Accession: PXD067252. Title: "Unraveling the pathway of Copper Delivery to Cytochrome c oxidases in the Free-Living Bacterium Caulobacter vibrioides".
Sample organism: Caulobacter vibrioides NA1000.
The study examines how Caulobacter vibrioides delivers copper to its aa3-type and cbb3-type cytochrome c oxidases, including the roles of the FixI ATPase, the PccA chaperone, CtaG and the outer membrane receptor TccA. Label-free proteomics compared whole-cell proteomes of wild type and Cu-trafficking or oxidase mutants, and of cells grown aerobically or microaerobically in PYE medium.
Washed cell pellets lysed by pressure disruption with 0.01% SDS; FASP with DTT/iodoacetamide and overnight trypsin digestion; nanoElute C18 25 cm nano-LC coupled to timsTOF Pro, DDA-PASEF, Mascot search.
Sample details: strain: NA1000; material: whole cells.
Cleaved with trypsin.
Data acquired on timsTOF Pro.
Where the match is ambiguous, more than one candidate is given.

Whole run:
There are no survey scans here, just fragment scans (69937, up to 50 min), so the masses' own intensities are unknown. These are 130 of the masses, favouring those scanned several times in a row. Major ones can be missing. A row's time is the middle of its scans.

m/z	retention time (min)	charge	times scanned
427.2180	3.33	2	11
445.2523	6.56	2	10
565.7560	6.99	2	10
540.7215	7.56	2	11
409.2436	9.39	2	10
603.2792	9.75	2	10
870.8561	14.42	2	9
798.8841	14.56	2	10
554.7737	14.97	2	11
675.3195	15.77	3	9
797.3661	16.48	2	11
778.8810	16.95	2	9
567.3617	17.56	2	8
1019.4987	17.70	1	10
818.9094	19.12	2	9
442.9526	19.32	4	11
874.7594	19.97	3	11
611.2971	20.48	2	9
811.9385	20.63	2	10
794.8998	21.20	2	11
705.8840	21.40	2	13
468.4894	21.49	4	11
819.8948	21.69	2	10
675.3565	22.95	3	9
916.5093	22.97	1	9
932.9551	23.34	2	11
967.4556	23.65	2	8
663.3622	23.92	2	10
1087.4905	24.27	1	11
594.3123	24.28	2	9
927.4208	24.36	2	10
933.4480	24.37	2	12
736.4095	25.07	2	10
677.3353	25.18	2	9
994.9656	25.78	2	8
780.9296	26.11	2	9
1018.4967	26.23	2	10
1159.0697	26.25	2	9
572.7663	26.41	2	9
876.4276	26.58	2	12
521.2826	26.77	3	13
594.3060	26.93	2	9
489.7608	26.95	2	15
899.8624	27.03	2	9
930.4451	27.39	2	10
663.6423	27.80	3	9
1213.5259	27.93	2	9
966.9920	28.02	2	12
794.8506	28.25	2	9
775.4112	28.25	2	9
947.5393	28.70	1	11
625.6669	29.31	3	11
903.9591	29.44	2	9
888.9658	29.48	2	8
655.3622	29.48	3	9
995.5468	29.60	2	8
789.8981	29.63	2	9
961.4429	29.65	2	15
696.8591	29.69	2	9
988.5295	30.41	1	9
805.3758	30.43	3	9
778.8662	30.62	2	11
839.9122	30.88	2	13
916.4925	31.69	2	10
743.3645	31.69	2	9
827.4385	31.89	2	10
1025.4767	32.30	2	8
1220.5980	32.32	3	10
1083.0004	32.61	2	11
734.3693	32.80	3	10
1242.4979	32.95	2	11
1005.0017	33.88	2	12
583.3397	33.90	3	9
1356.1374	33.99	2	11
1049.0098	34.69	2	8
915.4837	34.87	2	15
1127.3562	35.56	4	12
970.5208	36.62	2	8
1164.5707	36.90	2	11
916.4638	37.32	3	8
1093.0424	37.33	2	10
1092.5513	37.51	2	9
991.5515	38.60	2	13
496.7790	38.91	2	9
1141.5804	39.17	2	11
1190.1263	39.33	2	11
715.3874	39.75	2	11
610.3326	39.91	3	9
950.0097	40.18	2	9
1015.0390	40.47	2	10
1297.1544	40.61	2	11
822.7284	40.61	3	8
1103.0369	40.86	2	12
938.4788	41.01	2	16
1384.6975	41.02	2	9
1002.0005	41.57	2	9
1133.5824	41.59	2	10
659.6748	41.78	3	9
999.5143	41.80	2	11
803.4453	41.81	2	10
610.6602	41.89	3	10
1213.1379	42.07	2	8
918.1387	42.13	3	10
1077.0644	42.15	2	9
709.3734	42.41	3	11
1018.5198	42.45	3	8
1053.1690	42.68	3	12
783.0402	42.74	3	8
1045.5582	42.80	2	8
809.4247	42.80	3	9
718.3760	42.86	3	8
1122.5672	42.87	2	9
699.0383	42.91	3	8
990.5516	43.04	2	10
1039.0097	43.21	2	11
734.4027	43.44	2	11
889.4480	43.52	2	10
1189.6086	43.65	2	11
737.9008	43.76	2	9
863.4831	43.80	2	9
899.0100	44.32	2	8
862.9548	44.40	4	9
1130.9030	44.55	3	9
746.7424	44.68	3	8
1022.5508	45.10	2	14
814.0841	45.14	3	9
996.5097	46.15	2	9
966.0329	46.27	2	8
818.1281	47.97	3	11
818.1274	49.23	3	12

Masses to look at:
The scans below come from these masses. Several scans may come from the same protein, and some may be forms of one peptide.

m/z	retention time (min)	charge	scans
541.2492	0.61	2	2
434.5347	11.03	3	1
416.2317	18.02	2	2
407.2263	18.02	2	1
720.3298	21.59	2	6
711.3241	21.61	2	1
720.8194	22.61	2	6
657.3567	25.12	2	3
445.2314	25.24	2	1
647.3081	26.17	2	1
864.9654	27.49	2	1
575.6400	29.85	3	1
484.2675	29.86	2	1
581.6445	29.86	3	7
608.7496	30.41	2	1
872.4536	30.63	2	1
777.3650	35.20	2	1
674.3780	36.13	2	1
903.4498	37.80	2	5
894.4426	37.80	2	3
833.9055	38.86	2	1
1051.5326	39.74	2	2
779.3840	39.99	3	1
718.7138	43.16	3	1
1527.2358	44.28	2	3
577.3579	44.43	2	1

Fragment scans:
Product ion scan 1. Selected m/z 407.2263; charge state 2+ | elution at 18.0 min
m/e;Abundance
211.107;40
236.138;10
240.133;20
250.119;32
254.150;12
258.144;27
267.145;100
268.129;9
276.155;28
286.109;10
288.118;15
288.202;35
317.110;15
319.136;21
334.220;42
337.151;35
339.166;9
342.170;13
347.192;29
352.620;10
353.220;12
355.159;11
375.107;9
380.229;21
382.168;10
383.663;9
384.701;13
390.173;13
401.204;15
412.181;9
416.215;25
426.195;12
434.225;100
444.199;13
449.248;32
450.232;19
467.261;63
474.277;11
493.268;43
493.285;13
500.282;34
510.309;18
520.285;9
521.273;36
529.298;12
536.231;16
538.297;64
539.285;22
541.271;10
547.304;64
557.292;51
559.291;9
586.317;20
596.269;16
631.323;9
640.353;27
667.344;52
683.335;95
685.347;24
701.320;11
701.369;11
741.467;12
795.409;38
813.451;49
Peptide call: unassigned

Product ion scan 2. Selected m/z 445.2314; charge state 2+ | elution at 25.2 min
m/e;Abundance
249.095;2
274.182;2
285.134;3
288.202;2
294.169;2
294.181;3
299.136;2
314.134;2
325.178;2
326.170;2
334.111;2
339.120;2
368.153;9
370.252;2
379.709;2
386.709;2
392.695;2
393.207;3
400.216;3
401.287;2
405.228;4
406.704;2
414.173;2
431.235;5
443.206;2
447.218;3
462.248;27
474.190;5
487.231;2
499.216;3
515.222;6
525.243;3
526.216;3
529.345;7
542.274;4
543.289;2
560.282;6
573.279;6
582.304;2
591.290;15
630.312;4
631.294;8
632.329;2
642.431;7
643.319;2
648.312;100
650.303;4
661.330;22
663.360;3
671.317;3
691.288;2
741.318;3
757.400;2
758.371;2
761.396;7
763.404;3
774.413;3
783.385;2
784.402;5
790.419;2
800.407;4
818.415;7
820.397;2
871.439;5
Peptide call: no reliable match

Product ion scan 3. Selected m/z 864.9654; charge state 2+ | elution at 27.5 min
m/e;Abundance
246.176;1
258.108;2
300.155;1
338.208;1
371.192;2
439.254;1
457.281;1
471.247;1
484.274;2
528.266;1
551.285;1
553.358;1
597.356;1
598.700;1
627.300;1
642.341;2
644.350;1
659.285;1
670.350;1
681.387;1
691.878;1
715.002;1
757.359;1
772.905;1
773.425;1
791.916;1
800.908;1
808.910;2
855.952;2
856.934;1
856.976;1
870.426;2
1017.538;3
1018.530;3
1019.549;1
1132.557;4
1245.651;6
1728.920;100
Peptide call: LAGELLDASNNRGTAVK, probability 0.90
Fragment ions: 246.176 y2 +VK; 1017.538 y10; 1132.557 y11 +D; 1245.651 y12 +L; 772.905 y15^2+ +GEL; 371.192 b4; 484.274 b5 +L; 597.356 b6 +L; 791.916 b16^2+; 457.281 y5-H2O; 855.952 parent-H2O^2+; 1728.920 parent

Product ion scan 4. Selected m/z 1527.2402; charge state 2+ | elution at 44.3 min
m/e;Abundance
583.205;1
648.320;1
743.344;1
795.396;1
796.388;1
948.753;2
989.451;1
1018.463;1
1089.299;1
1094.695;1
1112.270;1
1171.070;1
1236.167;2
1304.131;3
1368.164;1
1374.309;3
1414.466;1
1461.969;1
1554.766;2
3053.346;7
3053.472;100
Peptide call: ATFQPTDEVGAPVGEPVTVAEYFGVSEEK, probability 0.60
Fragment ions: 648.320 y6; 795.396 y7 +F; 1554.766 y14; 989.451 b9; 743.344 b7-H2O; 3053.472 parent

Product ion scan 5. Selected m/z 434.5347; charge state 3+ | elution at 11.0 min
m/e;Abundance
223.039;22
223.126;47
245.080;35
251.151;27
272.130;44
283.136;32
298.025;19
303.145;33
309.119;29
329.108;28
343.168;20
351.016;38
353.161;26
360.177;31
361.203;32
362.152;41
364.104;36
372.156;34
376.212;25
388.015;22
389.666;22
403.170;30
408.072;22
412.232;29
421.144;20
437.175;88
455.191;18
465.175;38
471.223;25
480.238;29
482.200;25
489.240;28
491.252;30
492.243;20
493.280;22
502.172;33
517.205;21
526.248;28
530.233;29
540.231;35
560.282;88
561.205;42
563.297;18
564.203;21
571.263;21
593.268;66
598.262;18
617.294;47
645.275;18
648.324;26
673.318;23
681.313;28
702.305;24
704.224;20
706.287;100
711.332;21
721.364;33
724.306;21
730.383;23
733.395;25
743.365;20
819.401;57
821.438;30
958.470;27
Peptide call: EDTHKMAEANR, probability 0.90
Fragment ions: 489.240 y4; 560.282 y5 +A; 819.401 y7 +KM; 245.080 b2 +ED; 272.130 y2-NH3; 343.168 y3-NH3; 471.223 y4-H2O; 673.318 y6-H2O; 465.175 b4-H2O; 593.268 b5-H2O; 724.306 b6-H2O

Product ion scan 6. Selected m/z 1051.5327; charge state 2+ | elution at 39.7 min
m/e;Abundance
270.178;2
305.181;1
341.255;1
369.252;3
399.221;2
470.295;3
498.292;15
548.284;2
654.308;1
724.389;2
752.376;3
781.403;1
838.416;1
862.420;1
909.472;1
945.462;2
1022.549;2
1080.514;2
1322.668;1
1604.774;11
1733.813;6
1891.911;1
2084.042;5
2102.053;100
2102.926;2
Peptide call: not identified

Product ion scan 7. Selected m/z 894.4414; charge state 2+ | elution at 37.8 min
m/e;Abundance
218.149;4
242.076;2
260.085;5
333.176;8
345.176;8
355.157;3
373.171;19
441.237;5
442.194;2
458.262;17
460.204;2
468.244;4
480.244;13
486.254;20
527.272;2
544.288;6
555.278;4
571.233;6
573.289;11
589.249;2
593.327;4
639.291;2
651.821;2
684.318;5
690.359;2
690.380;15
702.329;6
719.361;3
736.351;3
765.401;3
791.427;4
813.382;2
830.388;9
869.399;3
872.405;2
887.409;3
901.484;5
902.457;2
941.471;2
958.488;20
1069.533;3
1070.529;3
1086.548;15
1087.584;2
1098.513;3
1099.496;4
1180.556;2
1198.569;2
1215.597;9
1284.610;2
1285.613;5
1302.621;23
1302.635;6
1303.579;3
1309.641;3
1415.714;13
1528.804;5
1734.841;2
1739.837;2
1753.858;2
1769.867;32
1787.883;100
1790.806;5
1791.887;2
Peptide call: unidentified

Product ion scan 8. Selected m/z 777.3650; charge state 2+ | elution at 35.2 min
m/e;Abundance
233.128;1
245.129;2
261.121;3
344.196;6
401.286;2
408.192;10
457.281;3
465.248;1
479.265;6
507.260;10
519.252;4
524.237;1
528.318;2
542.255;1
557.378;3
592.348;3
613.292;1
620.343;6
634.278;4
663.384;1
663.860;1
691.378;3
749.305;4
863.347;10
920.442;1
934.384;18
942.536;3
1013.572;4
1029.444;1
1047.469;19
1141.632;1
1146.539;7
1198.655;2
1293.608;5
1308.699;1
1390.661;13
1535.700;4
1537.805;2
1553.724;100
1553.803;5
Peptide call: YPFVLANDDTQDR, probability 0.99
Fragment ions: 519.252 y4; 634.278 y5 +D; 749.305 y6 +D; 863.347 y7 +N; 934.384 y8 +A; 1047.469 y9 +L; 524.237 y9^2+; 1146.539 y10 +V; 1293.608 y11 +F; 1390.661 y12 +P; 261.121 b2 +YP; 408.192 b3 +F; 507.260 b4 +V; 620.343 b5 +L; 691.378 b6 +A; 920.442 b8 +ND; 233.128 a2; 479.265 a4; 592.348 a5; 663.384 a6; 1553.724 parent; 245.129 PF internal; 344.196 PFV internal; 457.281 PFVL internal; 528.318 PFVLA internal

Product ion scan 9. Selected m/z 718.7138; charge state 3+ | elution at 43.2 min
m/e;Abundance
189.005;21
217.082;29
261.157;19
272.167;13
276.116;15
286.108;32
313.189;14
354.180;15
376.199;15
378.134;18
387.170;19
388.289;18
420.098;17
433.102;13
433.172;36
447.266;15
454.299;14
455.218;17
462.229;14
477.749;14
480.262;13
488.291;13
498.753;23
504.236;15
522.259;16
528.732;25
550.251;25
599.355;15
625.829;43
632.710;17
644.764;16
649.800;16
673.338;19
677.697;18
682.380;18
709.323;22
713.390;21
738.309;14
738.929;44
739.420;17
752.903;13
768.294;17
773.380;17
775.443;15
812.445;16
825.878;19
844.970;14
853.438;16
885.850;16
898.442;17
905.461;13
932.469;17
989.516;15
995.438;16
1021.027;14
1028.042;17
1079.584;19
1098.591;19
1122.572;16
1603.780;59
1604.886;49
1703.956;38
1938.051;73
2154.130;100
Peptide call: TDSFVQILKDN[+0.9840]DLFELKK, probability 0.45
Fragment ions: 388.289 y3 +LKK; 1122.572 y9; 625.829 y10^2+ +K; 682.380 y11^2+ +L; 738.929 y12^2+ +I; 1604.886 y13 +Q; 1703.956 y14 +V; 1938.051 y16 +SF; 217.082 b2 +TD; 550.251 b5 +SFV; 989.516 y8-H2O; 286.108 b3-H2O; 433.172 b4-H2O; 773.380 b7-H2O; 276.116 a3; 522.259 a5; 2154.130 parent; 454.299 VQIL internal

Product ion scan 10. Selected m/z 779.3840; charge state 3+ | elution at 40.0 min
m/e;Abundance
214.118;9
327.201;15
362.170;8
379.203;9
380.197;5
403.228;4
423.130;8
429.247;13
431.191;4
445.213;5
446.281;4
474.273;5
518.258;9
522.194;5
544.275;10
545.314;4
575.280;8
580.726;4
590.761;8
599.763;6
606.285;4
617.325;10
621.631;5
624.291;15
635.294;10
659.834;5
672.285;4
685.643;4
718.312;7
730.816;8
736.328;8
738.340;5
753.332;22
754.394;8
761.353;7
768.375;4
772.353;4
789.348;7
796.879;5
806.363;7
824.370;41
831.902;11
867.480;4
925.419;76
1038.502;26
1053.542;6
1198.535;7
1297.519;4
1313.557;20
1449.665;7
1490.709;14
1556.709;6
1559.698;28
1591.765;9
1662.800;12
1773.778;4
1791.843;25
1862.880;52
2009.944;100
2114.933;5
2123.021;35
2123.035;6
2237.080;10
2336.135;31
Peptide call: VNLFAEATGDHQWIHVDVER, probability 0.99
Fragment ions: 403.228 y3 +VER; 518.258 y4 +D; 617.325 y5 +V; 754.394 y6 +H; 867.480 y7 +I; 1053.542 y8 +W; 659.834 y10^2+ +HQ; 1490.709 y12 +GD; 1591.765 y13 +T; 1662.800 y14 +A; 831.902 y14^2+; 1791.843 y15 +E; 1862.880 y16 +A; 2009.944 y17 +F; 2123.035 y18 +L; 2237.080 y19 +N; 214.118 b2 +VN; 327.201 b3 +L; 474.273 b4 +F; 545.314 b5 +A; 2336.135 parent
Probably co-isolated: VFDC[+57.0215]LTAEMNGFR (2+), giving 362.170 b3; 624.291 y5; 753.332 y6; 824.370 y7; 925.419 y8; 1038.502 y9; 1198.535 y10; 1313.557 y11

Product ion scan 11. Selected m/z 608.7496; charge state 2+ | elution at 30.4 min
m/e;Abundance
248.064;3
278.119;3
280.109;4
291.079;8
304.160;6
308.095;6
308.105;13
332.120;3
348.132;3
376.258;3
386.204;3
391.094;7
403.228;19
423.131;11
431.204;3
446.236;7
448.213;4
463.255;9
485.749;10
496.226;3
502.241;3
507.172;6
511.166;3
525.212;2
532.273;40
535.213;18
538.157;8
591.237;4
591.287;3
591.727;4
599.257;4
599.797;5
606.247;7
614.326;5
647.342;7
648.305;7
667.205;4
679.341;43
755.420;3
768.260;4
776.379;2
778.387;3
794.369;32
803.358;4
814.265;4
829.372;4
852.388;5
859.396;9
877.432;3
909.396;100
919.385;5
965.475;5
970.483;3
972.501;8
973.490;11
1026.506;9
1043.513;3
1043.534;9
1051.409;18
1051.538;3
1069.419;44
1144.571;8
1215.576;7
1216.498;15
Peptide call: FC[+57.0215]DDFEVER, probability 0.99
Fragment ions: 304.160 y2 +ER; 403.228 y3 +V; 532.273 y4 +E; 679.341 y5 +F; 794.369 y6 +D; 909.396 y7 +D; 1069.419 y8 +C[+57.0215]; 535.213 y8^2+; 308.105 b2 +FC[+57.0215]; 423.131 b3 +D; 538.157 b4 +D; 814.265 b6 +FE; 386.204 y3-NH3; 1051.409 y8-H2O; 280.109 a2; 507.172 DDFE internal

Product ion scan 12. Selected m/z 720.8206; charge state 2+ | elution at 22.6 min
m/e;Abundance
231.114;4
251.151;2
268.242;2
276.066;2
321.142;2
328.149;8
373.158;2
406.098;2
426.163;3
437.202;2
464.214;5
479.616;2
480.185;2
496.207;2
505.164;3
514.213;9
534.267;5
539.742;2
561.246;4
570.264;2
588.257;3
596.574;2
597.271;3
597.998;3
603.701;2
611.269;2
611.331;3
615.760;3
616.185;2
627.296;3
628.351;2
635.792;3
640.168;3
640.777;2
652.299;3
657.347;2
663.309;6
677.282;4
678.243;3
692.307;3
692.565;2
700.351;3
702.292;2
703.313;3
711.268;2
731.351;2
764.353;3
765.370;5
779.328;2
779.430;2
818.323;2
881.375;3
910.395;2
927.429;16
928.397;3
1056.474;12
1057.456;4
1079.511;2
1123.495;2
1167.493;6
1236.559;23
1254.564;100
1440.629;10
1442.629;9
Peptide call: GEPTEYTQ[+0.9840]NC[+57.0215]IK, probability 0.95
Fragment ions: 534.267 y4; 663.309 y5 +Q[+0.9840]; 764.353 y6 +T; 927.429 y7 +Y; 464.214 y7^2+; 1056.474 y8 +E; 1254.564 y10 +PT; 692.307 y11^2+ +E; 514.213 b5; 677.282 b6 +Y; 910.395 y7-NH3; 570.264 y9-H2O^2+; 1236.559 y10-H2O; 496.207 b5-H2O; 1440.629 parent; 328.149 EPT internal

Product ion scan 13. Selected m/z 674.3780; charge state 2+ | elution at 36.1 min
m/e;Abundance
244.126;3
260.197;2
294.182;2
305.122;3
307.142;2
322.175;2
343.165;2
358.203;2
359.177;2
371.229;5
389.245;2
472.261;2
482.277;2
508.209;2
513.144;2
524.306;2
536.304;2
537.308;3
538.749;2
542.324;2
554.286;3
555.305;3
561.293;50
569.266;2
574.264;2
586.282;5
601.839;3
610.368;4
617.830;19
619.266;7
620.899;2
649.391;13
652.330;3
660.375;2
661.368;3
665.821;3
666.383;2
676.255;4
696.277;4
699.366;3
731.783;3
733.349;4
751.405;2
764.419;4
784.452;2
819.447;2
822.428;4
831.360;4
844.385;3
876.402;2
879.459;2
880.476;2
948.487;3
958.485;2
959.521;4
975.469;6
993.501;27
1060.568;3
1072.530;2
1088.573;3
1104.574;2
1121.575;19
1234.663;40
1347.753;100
Peptide call: ILKDNDLFELK, probability 0.99
Fragment ions: 260.197 y2 +LK; 389.245 y3 +E; 536.304 y4 +F; 649.391 y5 +L; 764.419 y6 +D; 993.501 y8 +DN; 1121.575 y9 +K; 561.293 y9^2+; 1234.663 y10 +L; 617.830 y10^2+; 699.366 b6; 959.521 b8 +LF; 1088.573 b9 +E; 371.229 y3-H2O; 975.469 y8-H2O; 1104.574 y9-NH3; 1060.568 a9; 1347.753 parent

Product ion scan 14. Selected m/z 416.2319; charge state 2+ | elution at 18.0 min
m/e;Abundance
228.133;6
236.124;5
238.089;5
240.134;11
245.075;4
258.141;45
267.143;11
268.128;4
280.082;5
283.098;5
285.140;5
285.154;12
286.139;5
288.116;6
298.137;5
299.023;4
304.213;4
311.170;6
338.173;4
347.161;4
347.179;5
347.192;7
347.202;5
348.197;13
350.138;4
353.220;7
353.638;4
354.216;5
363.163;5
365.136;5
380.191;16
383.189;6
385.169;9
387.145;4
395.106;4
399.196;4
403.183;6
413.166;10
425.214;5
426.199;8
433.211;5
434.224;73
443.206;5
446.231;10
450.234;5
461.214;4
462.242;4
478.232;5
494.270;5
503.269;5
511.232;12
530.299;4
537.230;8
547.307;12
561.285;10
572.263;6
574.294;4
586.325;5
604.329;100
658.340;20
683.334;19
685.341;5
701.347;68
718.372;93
Peptide call: LNGLSAEK, probability 0.99
Fragment ions: 347.192 y3 +AEK; 434.224 y4 +S; 547.307 y5 +L; 604.329 y6 +G; 718.372 y7 +N; 228.133 b2 +LN; 285.154 b3 +G; 258.141 y2-H2O; 701.347 y7-NH3; 267.143 b3-H2O; 268.128 b3-NH3; 288.116 SAE internal

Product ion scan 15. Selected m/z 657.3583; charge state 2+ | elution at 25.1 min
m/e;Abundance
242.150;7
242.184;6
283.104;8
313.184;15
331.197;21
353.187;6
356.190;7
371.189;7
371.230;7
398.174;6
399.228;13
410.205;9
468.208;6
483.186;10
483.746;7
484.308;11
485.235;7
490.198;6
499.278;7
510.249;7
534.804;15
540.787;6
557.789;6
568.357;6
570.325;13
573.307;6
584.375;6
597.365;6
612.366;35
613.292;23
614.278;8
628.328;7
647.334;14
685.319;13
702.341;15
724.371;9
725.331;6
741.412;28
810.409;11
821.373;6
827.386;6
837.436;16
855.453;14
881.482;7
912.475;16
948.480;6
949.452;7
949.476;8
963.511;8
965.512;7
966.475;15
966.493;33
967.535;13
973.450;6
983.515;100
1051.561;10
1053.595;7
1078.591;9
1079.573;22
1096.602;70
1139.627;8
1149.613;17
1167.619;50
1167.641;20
Peptide call: LKELQENGALAQ, probability 0.99
Fragment ions: 331.197 y3 +LAQ; 573.307 y6 +NGA; 702.341 y7 +E; 242.184 b2 +LK; 371.230 b3 +E; 484.308 b4 +L; 612.366 b5 +Q; 741.412 b6 +E; 855.453 b7 +N; 912.475 b8 +G; 983.515 b9 +A; 1096.602 b10 +L; 1167.641 b11 +A; 313.184 y3-H2O; 685.319 y7-NH3; 837.436 b7-H2O; 965.512 b9-H2O; 966.493 b9-NH3; 483.746 b9-NH3^2+; 1078.591 b10-H2O; 1079.573 b10-NH3; 1149.613 b11-H2O; 584.375 a5; 242.150 LQ internal; 356.190 NGAL internal; 371.189 ELQ internal; 485.235 LQEN internal

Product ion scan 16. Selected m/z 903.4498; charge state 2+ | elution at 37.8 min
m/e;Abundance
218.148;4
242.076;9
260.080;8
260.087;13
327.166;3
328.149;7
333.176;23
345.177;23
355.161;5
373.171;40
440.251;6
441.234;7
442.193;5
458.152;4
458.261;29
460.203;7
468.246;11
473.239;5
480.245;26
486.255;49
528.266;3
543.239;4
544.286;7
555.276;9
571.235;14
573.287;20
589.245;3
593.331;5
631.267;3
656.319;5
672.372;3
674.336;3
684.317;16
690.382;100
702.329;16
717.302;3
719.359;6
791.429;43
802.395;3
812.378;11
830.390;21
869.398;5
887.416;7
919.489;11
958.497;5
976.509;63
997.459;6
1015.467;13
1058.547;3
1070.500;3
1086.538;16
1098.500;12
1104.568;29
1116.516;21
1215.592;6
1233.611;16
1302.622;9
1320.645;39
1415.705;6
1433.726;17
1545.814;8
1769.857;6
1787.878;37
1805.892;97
Peptide call: GSDLLSEQGQTPLFDAK, probability 0.99
Fragment ions: 218.148 y2 +AK; 333.176 y3 +D; 480.245 y4 +F; 593.331 y5 +L; 690.382 y6 +P; 791.429 y7 +T; 919.489 y8 +Q; 976.509 y9 +G; 1104.568 y10 +Q; 1233.611 y11 +E; 1320.645 y12 +S; 1433.726 y13 +L; 260.087 b3 +GSD; 373.171 b4 +L; 486.255 b5 +L; 573.287 b6 +S; 702.329 b7 +E; 830.390 b8 +Q; 887.416 b9 +G; 1015.467 b10 +Q; 1116.516 b11 +T; 672.372 y6-H2O; 958.497 y9-H2O; 1215.592 y11-H2O; 1302.622 y12-H2O; 1415.705 y13-H2O; 242.076 b3-H2O; 355.161 b4-H2O; 468.246 b5-H2O; 555.276 b6-H2O; 684.317 b7-H2O; 812.378 b8-H2O; 869.398 b9-H2O; 997.459 b10-H2O; 1098.500 b11-H2O; 345.177 a4; 458.261 a5; 674.336 a7; 802.395 a8; 1805.892 parent; 327.166 QTP internal; 440.251 QTPL internal; 473.239 PLFD internal

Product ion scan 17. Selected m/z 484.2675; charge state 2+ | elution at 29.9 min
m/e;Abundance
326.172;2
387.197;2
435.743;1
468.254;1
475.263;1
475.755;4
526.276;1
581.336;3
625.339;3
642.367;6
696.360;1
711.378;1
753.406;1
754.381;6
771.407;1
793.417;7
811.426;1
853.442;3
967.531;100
Peptide call: PVEVRPDR, probability 0.99
Fragment ions: 387.197 y3 +PDR; 642.367 y5 +VR; 771.407 y6 +E; 435.743 y7^2+ +V; 326.172 b3 +PVE; 581.336 b5 +VR; 793.417 b7 +PD; 526.276 y4-NH3; 625.339 y5-NH3; 753.406 y6-H2O; 754.381 y6-NH3; 853.442 y7-NH3; 475.263 parent-H2O^2+; 475.755 parent-NH3^2+; 967.531 parent; 468.254 VRPD internal

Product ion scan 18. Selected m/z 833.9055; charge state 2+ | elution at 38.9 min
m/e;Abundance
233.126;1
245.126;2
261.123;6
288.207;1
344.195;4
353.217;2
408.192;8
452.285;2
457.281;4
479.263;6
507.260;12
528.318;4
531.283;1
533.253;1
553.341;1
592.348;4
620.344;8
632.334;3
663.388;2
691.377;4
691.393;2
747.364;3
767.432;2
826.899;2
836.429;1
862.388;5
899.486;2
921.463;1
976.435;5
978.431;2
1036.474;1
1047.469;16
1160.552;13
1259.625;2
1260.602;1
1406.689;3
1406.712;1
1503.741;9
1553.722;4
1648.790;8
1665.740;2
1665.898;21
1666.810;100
Against scan 8, the neutral mass is about 113.08 Da heavier. Recurring here: scan 8's b2, b3, b4, b5 and b6. Shifted by that mass: that scan's y4 to 632.334 (y5 here), y5 to 747.364 (y6 here), y6 to 862.388 (y7 here), y7 to 976.435 (y8 here), y8 to 1047.469 (y9 here).
Peptide call: YPFVLANDDTQDRL, probability 0.99
Fragment ions: 531.283 y4; 632.334 y5 +T; 747.364 y6 +D; 862.388 y7 +D; 976.435 y8 +N; 1047.469 y9 +A; 1160.552 y10 +L; 1259.625 y11 +V; 1406.689 y12 +F; 1503.741 y13 +P; 261.123 b2 +YP; 408.192 b3 +F; 507.260 b4 +V; 620.344 b5 +L; 691.377 b6 +A; 233.126 a2; 479.263 a4; 592.348 a5; 663.388 a6; 1666.810 parent; 344.195 PFV internal; 457.281 PFVL internal; 528.318 PFVLA internal

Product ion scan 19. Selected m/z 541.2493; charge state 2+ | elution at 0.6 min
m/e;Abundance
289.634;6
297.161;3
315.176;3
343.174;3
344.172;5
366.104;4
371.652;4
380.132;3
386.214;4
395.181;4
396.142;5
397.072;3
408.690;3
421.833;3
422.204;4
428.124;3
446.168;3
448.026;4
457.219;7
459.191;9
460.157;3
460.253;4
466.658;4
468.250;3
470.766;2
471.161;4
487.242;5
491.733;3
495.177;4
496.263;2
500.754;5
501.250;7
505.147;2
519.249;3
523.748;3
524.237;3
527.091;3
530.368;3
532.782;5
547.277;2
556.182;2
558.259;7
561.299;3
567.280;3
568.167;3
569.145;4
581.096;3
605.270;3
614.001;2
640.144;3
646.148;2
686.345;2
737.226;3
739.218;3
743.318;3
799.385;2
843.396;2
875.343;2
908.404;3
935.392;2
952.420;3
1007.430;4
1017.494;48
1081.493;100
Peptide call: RGENTM[+15.9949]TEK, probability 0.90
Fragment ions: 524.237 y4; 343.174 b3 +RGE; 457.219 b4 +N; 558.259 b5 +T; 935.392 b8 +M[+15.9949]TE; 459.191 b8-H2O^2+; 315.176 a3; 1081.493 parent

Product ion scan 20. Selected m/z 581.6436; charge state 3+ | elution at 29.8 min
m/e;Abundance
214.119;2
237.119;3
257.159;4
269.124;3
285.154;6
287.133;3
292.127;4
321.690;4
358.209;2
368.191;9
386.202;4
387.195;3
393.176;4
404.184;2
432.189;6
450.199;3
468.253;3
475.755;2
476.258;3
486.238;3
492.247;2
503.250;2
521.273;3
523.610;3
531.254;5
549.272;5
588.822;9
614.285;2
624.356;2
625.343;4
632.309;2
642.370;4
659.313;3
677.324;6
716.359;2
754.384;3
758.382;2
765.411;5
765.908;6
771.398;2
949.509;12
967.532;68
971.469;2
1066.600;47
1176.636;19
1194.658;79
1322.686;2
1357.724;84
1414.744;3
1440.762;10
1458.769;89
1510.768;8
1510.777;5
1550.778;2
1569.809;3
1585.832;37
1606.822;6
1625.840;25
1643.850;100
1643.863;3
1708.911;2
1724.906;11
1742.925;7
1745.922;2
Compared with scan 17, the neutral mass is about 775.39 Da heavier. Recurring here: that scan's y3, y5 and y6.
Peptide call: VGGATYQVPVEVRPDR, probability 0.99
Fragment ions: 387.195 y3 +PDR; 642.370 y5 +VR; 321.690 y5^2+; 771.398 y6 +E; 967.532 y8 +PV; 1066.600 y9 +V; 1194.658 y10 +Q; 1357.724 y11 +Y; 1458.769 y12 +T; 765.411 y13^2+ +A; 1643.850 y15 +GG; 214.119 b3 +VGG; 285.154 b4 +A; 386.202 b5 +T; 549.272 b6 +Y; 677.324 b7 +Q; 624.356 y5-H2O; 625.343 y5-NH3; 754.384 y6-NH3; 949.509 y8-H2O; 475.755 y8-NH3^2+; 1176.636 y10-H2O; 588.822 y10-H2O^2+; 1440.762 y12-H2O; 1569.809 y14-NH3; 1625.840 y15-H2O; 368.191 b5-H2O; 531.254 b6-H2O; 659.313 b7-H2O; 758.382 b8-H2O; 1550.778 b15-H2O; 257.159 a4; 358.209 a5; 521.273 a6; 1742.925 parent; 287.133 GGAT internal; 292.127 YQ internal; 393.176 TYQ internal; 468.253 VRPD internal; 492.247 TYQV internal; 765.908 y13^2+ iso1

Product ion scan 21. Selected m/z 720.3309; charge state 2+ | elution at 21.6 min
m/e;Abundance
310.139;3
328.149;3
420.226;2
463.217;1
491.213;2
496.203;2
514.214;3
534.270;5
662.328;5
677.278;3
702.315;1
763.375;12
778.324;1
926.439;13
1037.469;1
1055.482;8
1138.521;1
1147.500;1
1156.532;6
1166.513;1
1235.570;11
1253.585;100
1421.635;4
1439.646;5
Against scan 12, this peptide measures about 0.98 Da lighter. The peaks in common include that scan's b5, b6 and y4. Shifted by that mass: that scan's y5 to 662.328, y6 to 763.375, y7 to 926.439, y8 to 1055.482, y10 to 1253.585.
Peptide call: GEPTEYTQNC[+57.0215]IK, probability 0.99
Fragment ions: 420.226 y3 +C[+57.0215]IK; 534.270 y4 +N; 662.328 y5 +Q; 763.375 y6 +T; 926.439 y7 +Y; 1055.482 y8 +E; 1156.532 y9 +T; 1253.585 y10 +P; 514.214 b5; 677.278 b6 +Y; 778.324 b7 +T; 1037.469 y8-H2O; 1138.521 y9-H2O; 1235.570 y10-H2O; 496.203 b5-H2O; 1439.646 parent; 310.139 EPT-H2O internal; 328.149 EPT internal; 491.213 PTEY internal

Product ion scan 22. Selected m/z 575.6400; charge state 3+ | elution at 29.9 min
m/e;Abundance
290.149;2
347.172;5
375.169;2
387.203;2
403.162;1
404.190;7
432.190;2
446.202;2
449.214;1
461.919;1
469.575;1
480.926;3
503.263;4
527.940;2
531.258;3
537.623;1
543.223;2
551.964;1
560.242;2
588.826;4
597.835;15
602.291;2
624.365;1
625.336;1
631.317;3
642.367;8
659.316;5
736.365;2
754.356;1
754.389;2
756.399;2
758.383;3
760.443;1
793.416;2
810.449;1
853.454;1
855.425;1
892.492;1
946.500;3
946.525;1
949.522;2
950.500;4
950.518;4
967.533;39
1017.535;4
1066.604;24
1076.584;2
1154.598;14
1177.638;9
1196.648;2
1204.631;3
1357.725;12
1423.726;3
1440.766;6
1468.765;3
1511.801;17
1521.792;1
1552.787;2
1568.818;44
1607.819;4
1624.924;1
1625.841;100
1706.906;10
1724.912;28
Relative to scan 20, the neutral mass is about 18.01 Da lighter. Recurring here: scan 20's y3, y5, y8, y9 and y11. Shifted by that mass, divided by the ion's charge: scan 20's b6 to 531.258, b7 to 659.316, y12 to 1440.766, y13^2+ to 756.399, y15 to 1625.841.
Peptide call: VGGAT[-18.0106]YQVPVEVRPDR, probability 0.90
Fragment ions: 290.149 y2 +DR; 387.203 y3 +P; 642.367 y5 +VR; 967.533 y8 +PVE; 1066.604 y9 +V; 597.835 y10^2+ +Q; 1357.725 y11 +Y; 1440.766 y12 +T[-18.0106]; 1511.801 y13 +A; 756.399 y13^2+; 1568.818 y14 +G; 1625.841 y15 +G; 531.258 b6; 659.316 b7 +Q; 758.383 b8 +V; 624.365 y5-H2O; 625.336 y5-NH3; 754.389 y6-NH3; 853.454 y7-NH3; 949.522 y8-H2O; 950.500 y8-NH3; 1177.638 y10-NH3; 588.826 y10-H2O^2+; 1423.726 y12-NH3; 1607.819 y15-H2O; 503.263 a6; 631.317 a7; 1724.912 parent; 375.169 T[-18.0106]YQ internal; 446.202 AT[-18.0106]YQ internal

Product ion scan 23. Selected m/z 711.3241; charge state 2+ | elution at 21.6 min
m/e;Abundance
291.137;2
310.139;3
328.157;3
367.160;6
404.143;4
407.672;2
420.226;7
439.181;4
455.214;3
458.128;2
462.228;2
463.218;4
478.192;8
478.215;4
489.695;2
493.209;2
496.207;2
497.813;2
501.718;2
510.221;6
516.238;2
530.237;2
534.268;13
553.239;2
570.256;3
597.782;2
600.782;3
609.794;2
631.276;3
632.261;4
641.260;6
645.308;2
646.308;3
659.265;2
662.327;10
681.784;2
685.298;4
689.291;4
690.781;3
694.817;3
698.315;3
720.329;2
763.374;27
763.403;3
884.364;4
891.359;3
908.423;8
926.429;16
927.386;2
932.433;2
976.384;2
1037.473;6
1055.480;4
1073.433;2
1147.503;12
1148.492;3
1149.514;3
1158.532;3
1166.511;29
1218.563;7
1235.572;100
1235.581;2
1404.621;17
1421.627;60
Against scan 21, the neutral mass is about 18.01 Da lighter. Recurring here: scan 21's y3, y4, y5, y6, y7 and y8. Shifted by that mass: that scan's b5 to 496.207, b6 to 659.265, y10 to 1235.572.
Peptide call: GEPT[-18.0106]EYTQNC[+57.0215]IK, probability 0.85
Fragment ions: 420.226 y3 +C[+57.0215]IK; 534.268 y4 +N; 662.327 y5 +Q; 763.374 y6 +T; 926.429 y7 +Y; 1055.480 y8 +E; 1235.572 y10 +PT[-18.0106]; 367.160 b4; 496.207 b5 +E; 659.265 b6 +Y; 908.423 y7-H2O; 1037.473 y8-H2O; 478.192 b5-H2O; 641.260 b6-H2O; 1421.627 parent; 310.139 EPT[-18.0106] internal; 439.181 EPT[-18.0106]E internal

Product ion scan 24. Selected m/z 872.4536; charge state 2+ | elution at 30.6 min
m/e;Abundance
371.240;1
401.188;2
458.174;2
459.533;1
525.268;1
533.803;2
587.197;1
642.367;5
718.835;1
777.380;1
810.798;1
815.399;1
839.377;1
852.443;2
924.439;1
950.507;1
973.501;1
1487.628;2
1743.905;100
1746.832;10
Peptide call: VGGATYQ[+0.9840]VPVEVRPDR, probability 0.80
Fragment ions: 642.367 y5; 533.803 y9^2+; 777.380 b8; 973.501 b10 +PV; 950.507 y8-NH3; 1743.905 parent

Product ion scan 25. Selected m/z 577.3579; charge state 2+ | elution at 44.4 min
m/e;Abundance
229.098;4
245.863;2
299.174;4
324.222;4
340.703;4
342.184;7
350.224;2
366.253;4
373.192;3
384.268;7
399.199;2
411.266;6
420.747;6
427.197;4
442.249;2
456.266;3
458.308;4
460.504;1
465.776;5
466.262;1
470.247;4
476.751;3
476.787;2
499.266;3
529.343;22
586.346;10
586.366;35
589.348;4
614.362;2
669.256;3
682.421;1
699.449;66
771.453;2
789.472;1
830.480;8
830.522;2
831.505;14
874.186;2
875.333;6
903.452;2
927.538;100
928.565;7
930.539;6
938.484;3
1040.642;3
Peptide call: LIPMLGAGILR, probability 0.99
Fragment ions: 458.308 y4; 529.343 y5 +A; 586.366 y6 +G; 699.449 y7 +L; 350.224 y7^2+; 830.480 y8 +M; 927.538 y9 +P; 1040.642 y10 +I; 324.222 b3 +LIP; 682.421 y7-NH3; 229.098 PM internal; 342.184 IPM internal

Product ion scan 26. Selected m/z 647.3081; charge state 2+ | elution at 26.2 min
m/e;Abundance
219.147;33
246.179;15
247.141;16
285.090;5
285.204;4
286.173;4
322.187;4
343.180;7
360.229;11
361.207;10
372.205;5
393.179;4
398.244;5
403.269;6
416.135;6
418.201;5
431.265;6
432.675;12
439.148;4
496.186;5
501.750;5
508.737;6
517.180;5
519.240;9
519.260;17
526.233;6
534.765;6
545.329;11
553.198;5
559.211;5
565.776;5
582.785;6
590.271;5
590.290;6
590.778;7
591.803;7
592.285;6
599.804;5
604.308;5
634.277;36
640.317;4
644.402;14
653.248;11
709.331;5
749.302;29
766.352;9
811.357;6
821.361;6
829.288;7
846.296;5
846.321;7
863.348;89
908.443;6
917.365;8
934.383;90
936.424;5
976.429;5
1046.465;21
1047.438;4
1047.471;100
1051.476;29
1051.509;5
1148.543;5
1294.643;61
Relative to scan 8, the neutral mass is about 260.11 Da lighter. Recurring here: scan 8's y4, y5, y6, y7, y8 and y9. Moved by the same mass: scan 8's b4 to 247.141 (b2 here), b5 to 360.229 (b3 here), b6 to 431.265 (b4 here).
Peptide call: FVLANDDTQDR, probability 0.99
Fragment ions: 418.201 y3 +QDR; 519.260 y4 +T; 634.277 y5 +D; 749.302 y6 +D; 863.348 y7 +N; 934.383 y8 +A; 1047.471 y9 +L; 247.141 b2 +FV; 360.229 b3 +L; 431.265 b4 +A; 846.321 y7-NH3; 917.365 y8-NH3; 219.147 a2; 403.269 a4

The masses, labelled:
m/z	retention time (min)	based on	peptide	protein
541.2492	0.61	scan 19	RGENTM[+15.9949]TEK	rpsG
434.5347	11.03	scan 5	EDTHKMAEANR	rpsG
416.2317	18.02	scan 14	LNGLSAEK	SapC surface layer protein (A0A0H3C4Q7)
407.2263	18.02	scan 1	unknown	-
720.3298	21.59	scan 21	GEPTEYTQNC[+57.0215]IK	SapC surface layer protein (A0A0H3C4Q7)
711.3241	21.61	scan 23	GEPT[-18.0106]EYTQNC[+57.0215]IK	SapC surface layer protein (A0A0H3C4Q7)
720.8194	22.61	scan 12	GEPTEYTQ[+0.9840]NC[+57.0215]IK	SapC surface layer protein (A0A0H3C4Q7)
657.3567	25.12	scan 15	LKELQENGALAQ	SapC surface layer protein (A0A0H3C4Q7)
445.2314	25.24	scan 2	unknown	-
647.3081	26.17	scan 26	FVLANDDTQDR	SapC surface layer protein (A0A0H3C4Q7)
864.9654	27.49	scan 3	LAGELLDASNNRGTAVK	rpsG
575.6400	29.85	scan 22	VGGAT[-18.0106]YQVPVEVRPDR	rpsG
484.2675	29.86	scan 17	PVEVRPDR	rpsG
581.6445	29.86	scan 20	VGGATYQVPVEVRPDR	rpsG
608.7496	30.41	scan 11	FC[+57.0215]DDFEVER	SapC surface layer protein (A0A0H3C4Q7)
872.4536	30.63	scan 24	VGGATYQ[+0.9840]VPVEVRPDR (uncertain)	rpsG, if the peptide is right
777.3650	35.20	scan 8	YPFVLANDDTQDR	SapC surface layer protein (A0A0H3C4Q7)
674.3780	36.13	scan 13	ILKDNDLFELK	SapC surface layer protein (A0A0H3C4Q7)
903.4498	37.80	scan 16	GSDLLSEQGQTPLFDAK	SapC surface layer protein (A0A0H3C4Q7)
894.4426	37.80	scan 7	unknown	-
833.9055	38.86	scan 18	YPFVLANDDTQDRL	SapC surface layer protein (A0A0H3C4Q7)
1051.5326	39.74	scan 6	unknown	-
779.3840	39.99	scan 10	VNLFAEATGDHQWIHVDVER	Nodulation protein N (A0A0H3C8C7)
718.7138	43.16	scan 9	TDSFVQILKDN[+0.9840]DLFELKK (only a guess)	SapC surface layer protein (A0A0H3C4Q7), if the peptide is right
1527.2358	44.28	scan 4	ATFQPTDEVGAPVGEPVTVAEYFGVSEEK (uncertain)	SapC surface layer protein (A0A0H3C4Q7), if the peptide is right
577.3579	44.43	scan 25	LIPMLGAGILR	Nodulation protein N (A0A0H3C8C7)

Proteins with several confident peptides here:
- Scans 3, 5, 17, 19, 20 and 22: 5 peptides of Small ribosomal subunit protein uS7 (rpsG, B8H415). These scans cover residues 81-96, 112-137 and 140-150 of its 157 residues. Scan 24 may belong here too.
- Scans 8, 11, 12, 13, 14, 15, 16, 18, 21, 23 and 26: 9 peptides of SapC surface layer protein (CCNA_00215, A0A0H3C4Q7). These scans cover residues 107-120, 127-164, 173-183 and 214-233 of its 262 residues. Scans 4 and 9 may belong here too.
- Scans 10 and 25: 2 peptides of Nodulation protein N (CCNA_00991, A0A0H3C8C7). These scans cover residues 30-49 and 67-77 of its 148 residues.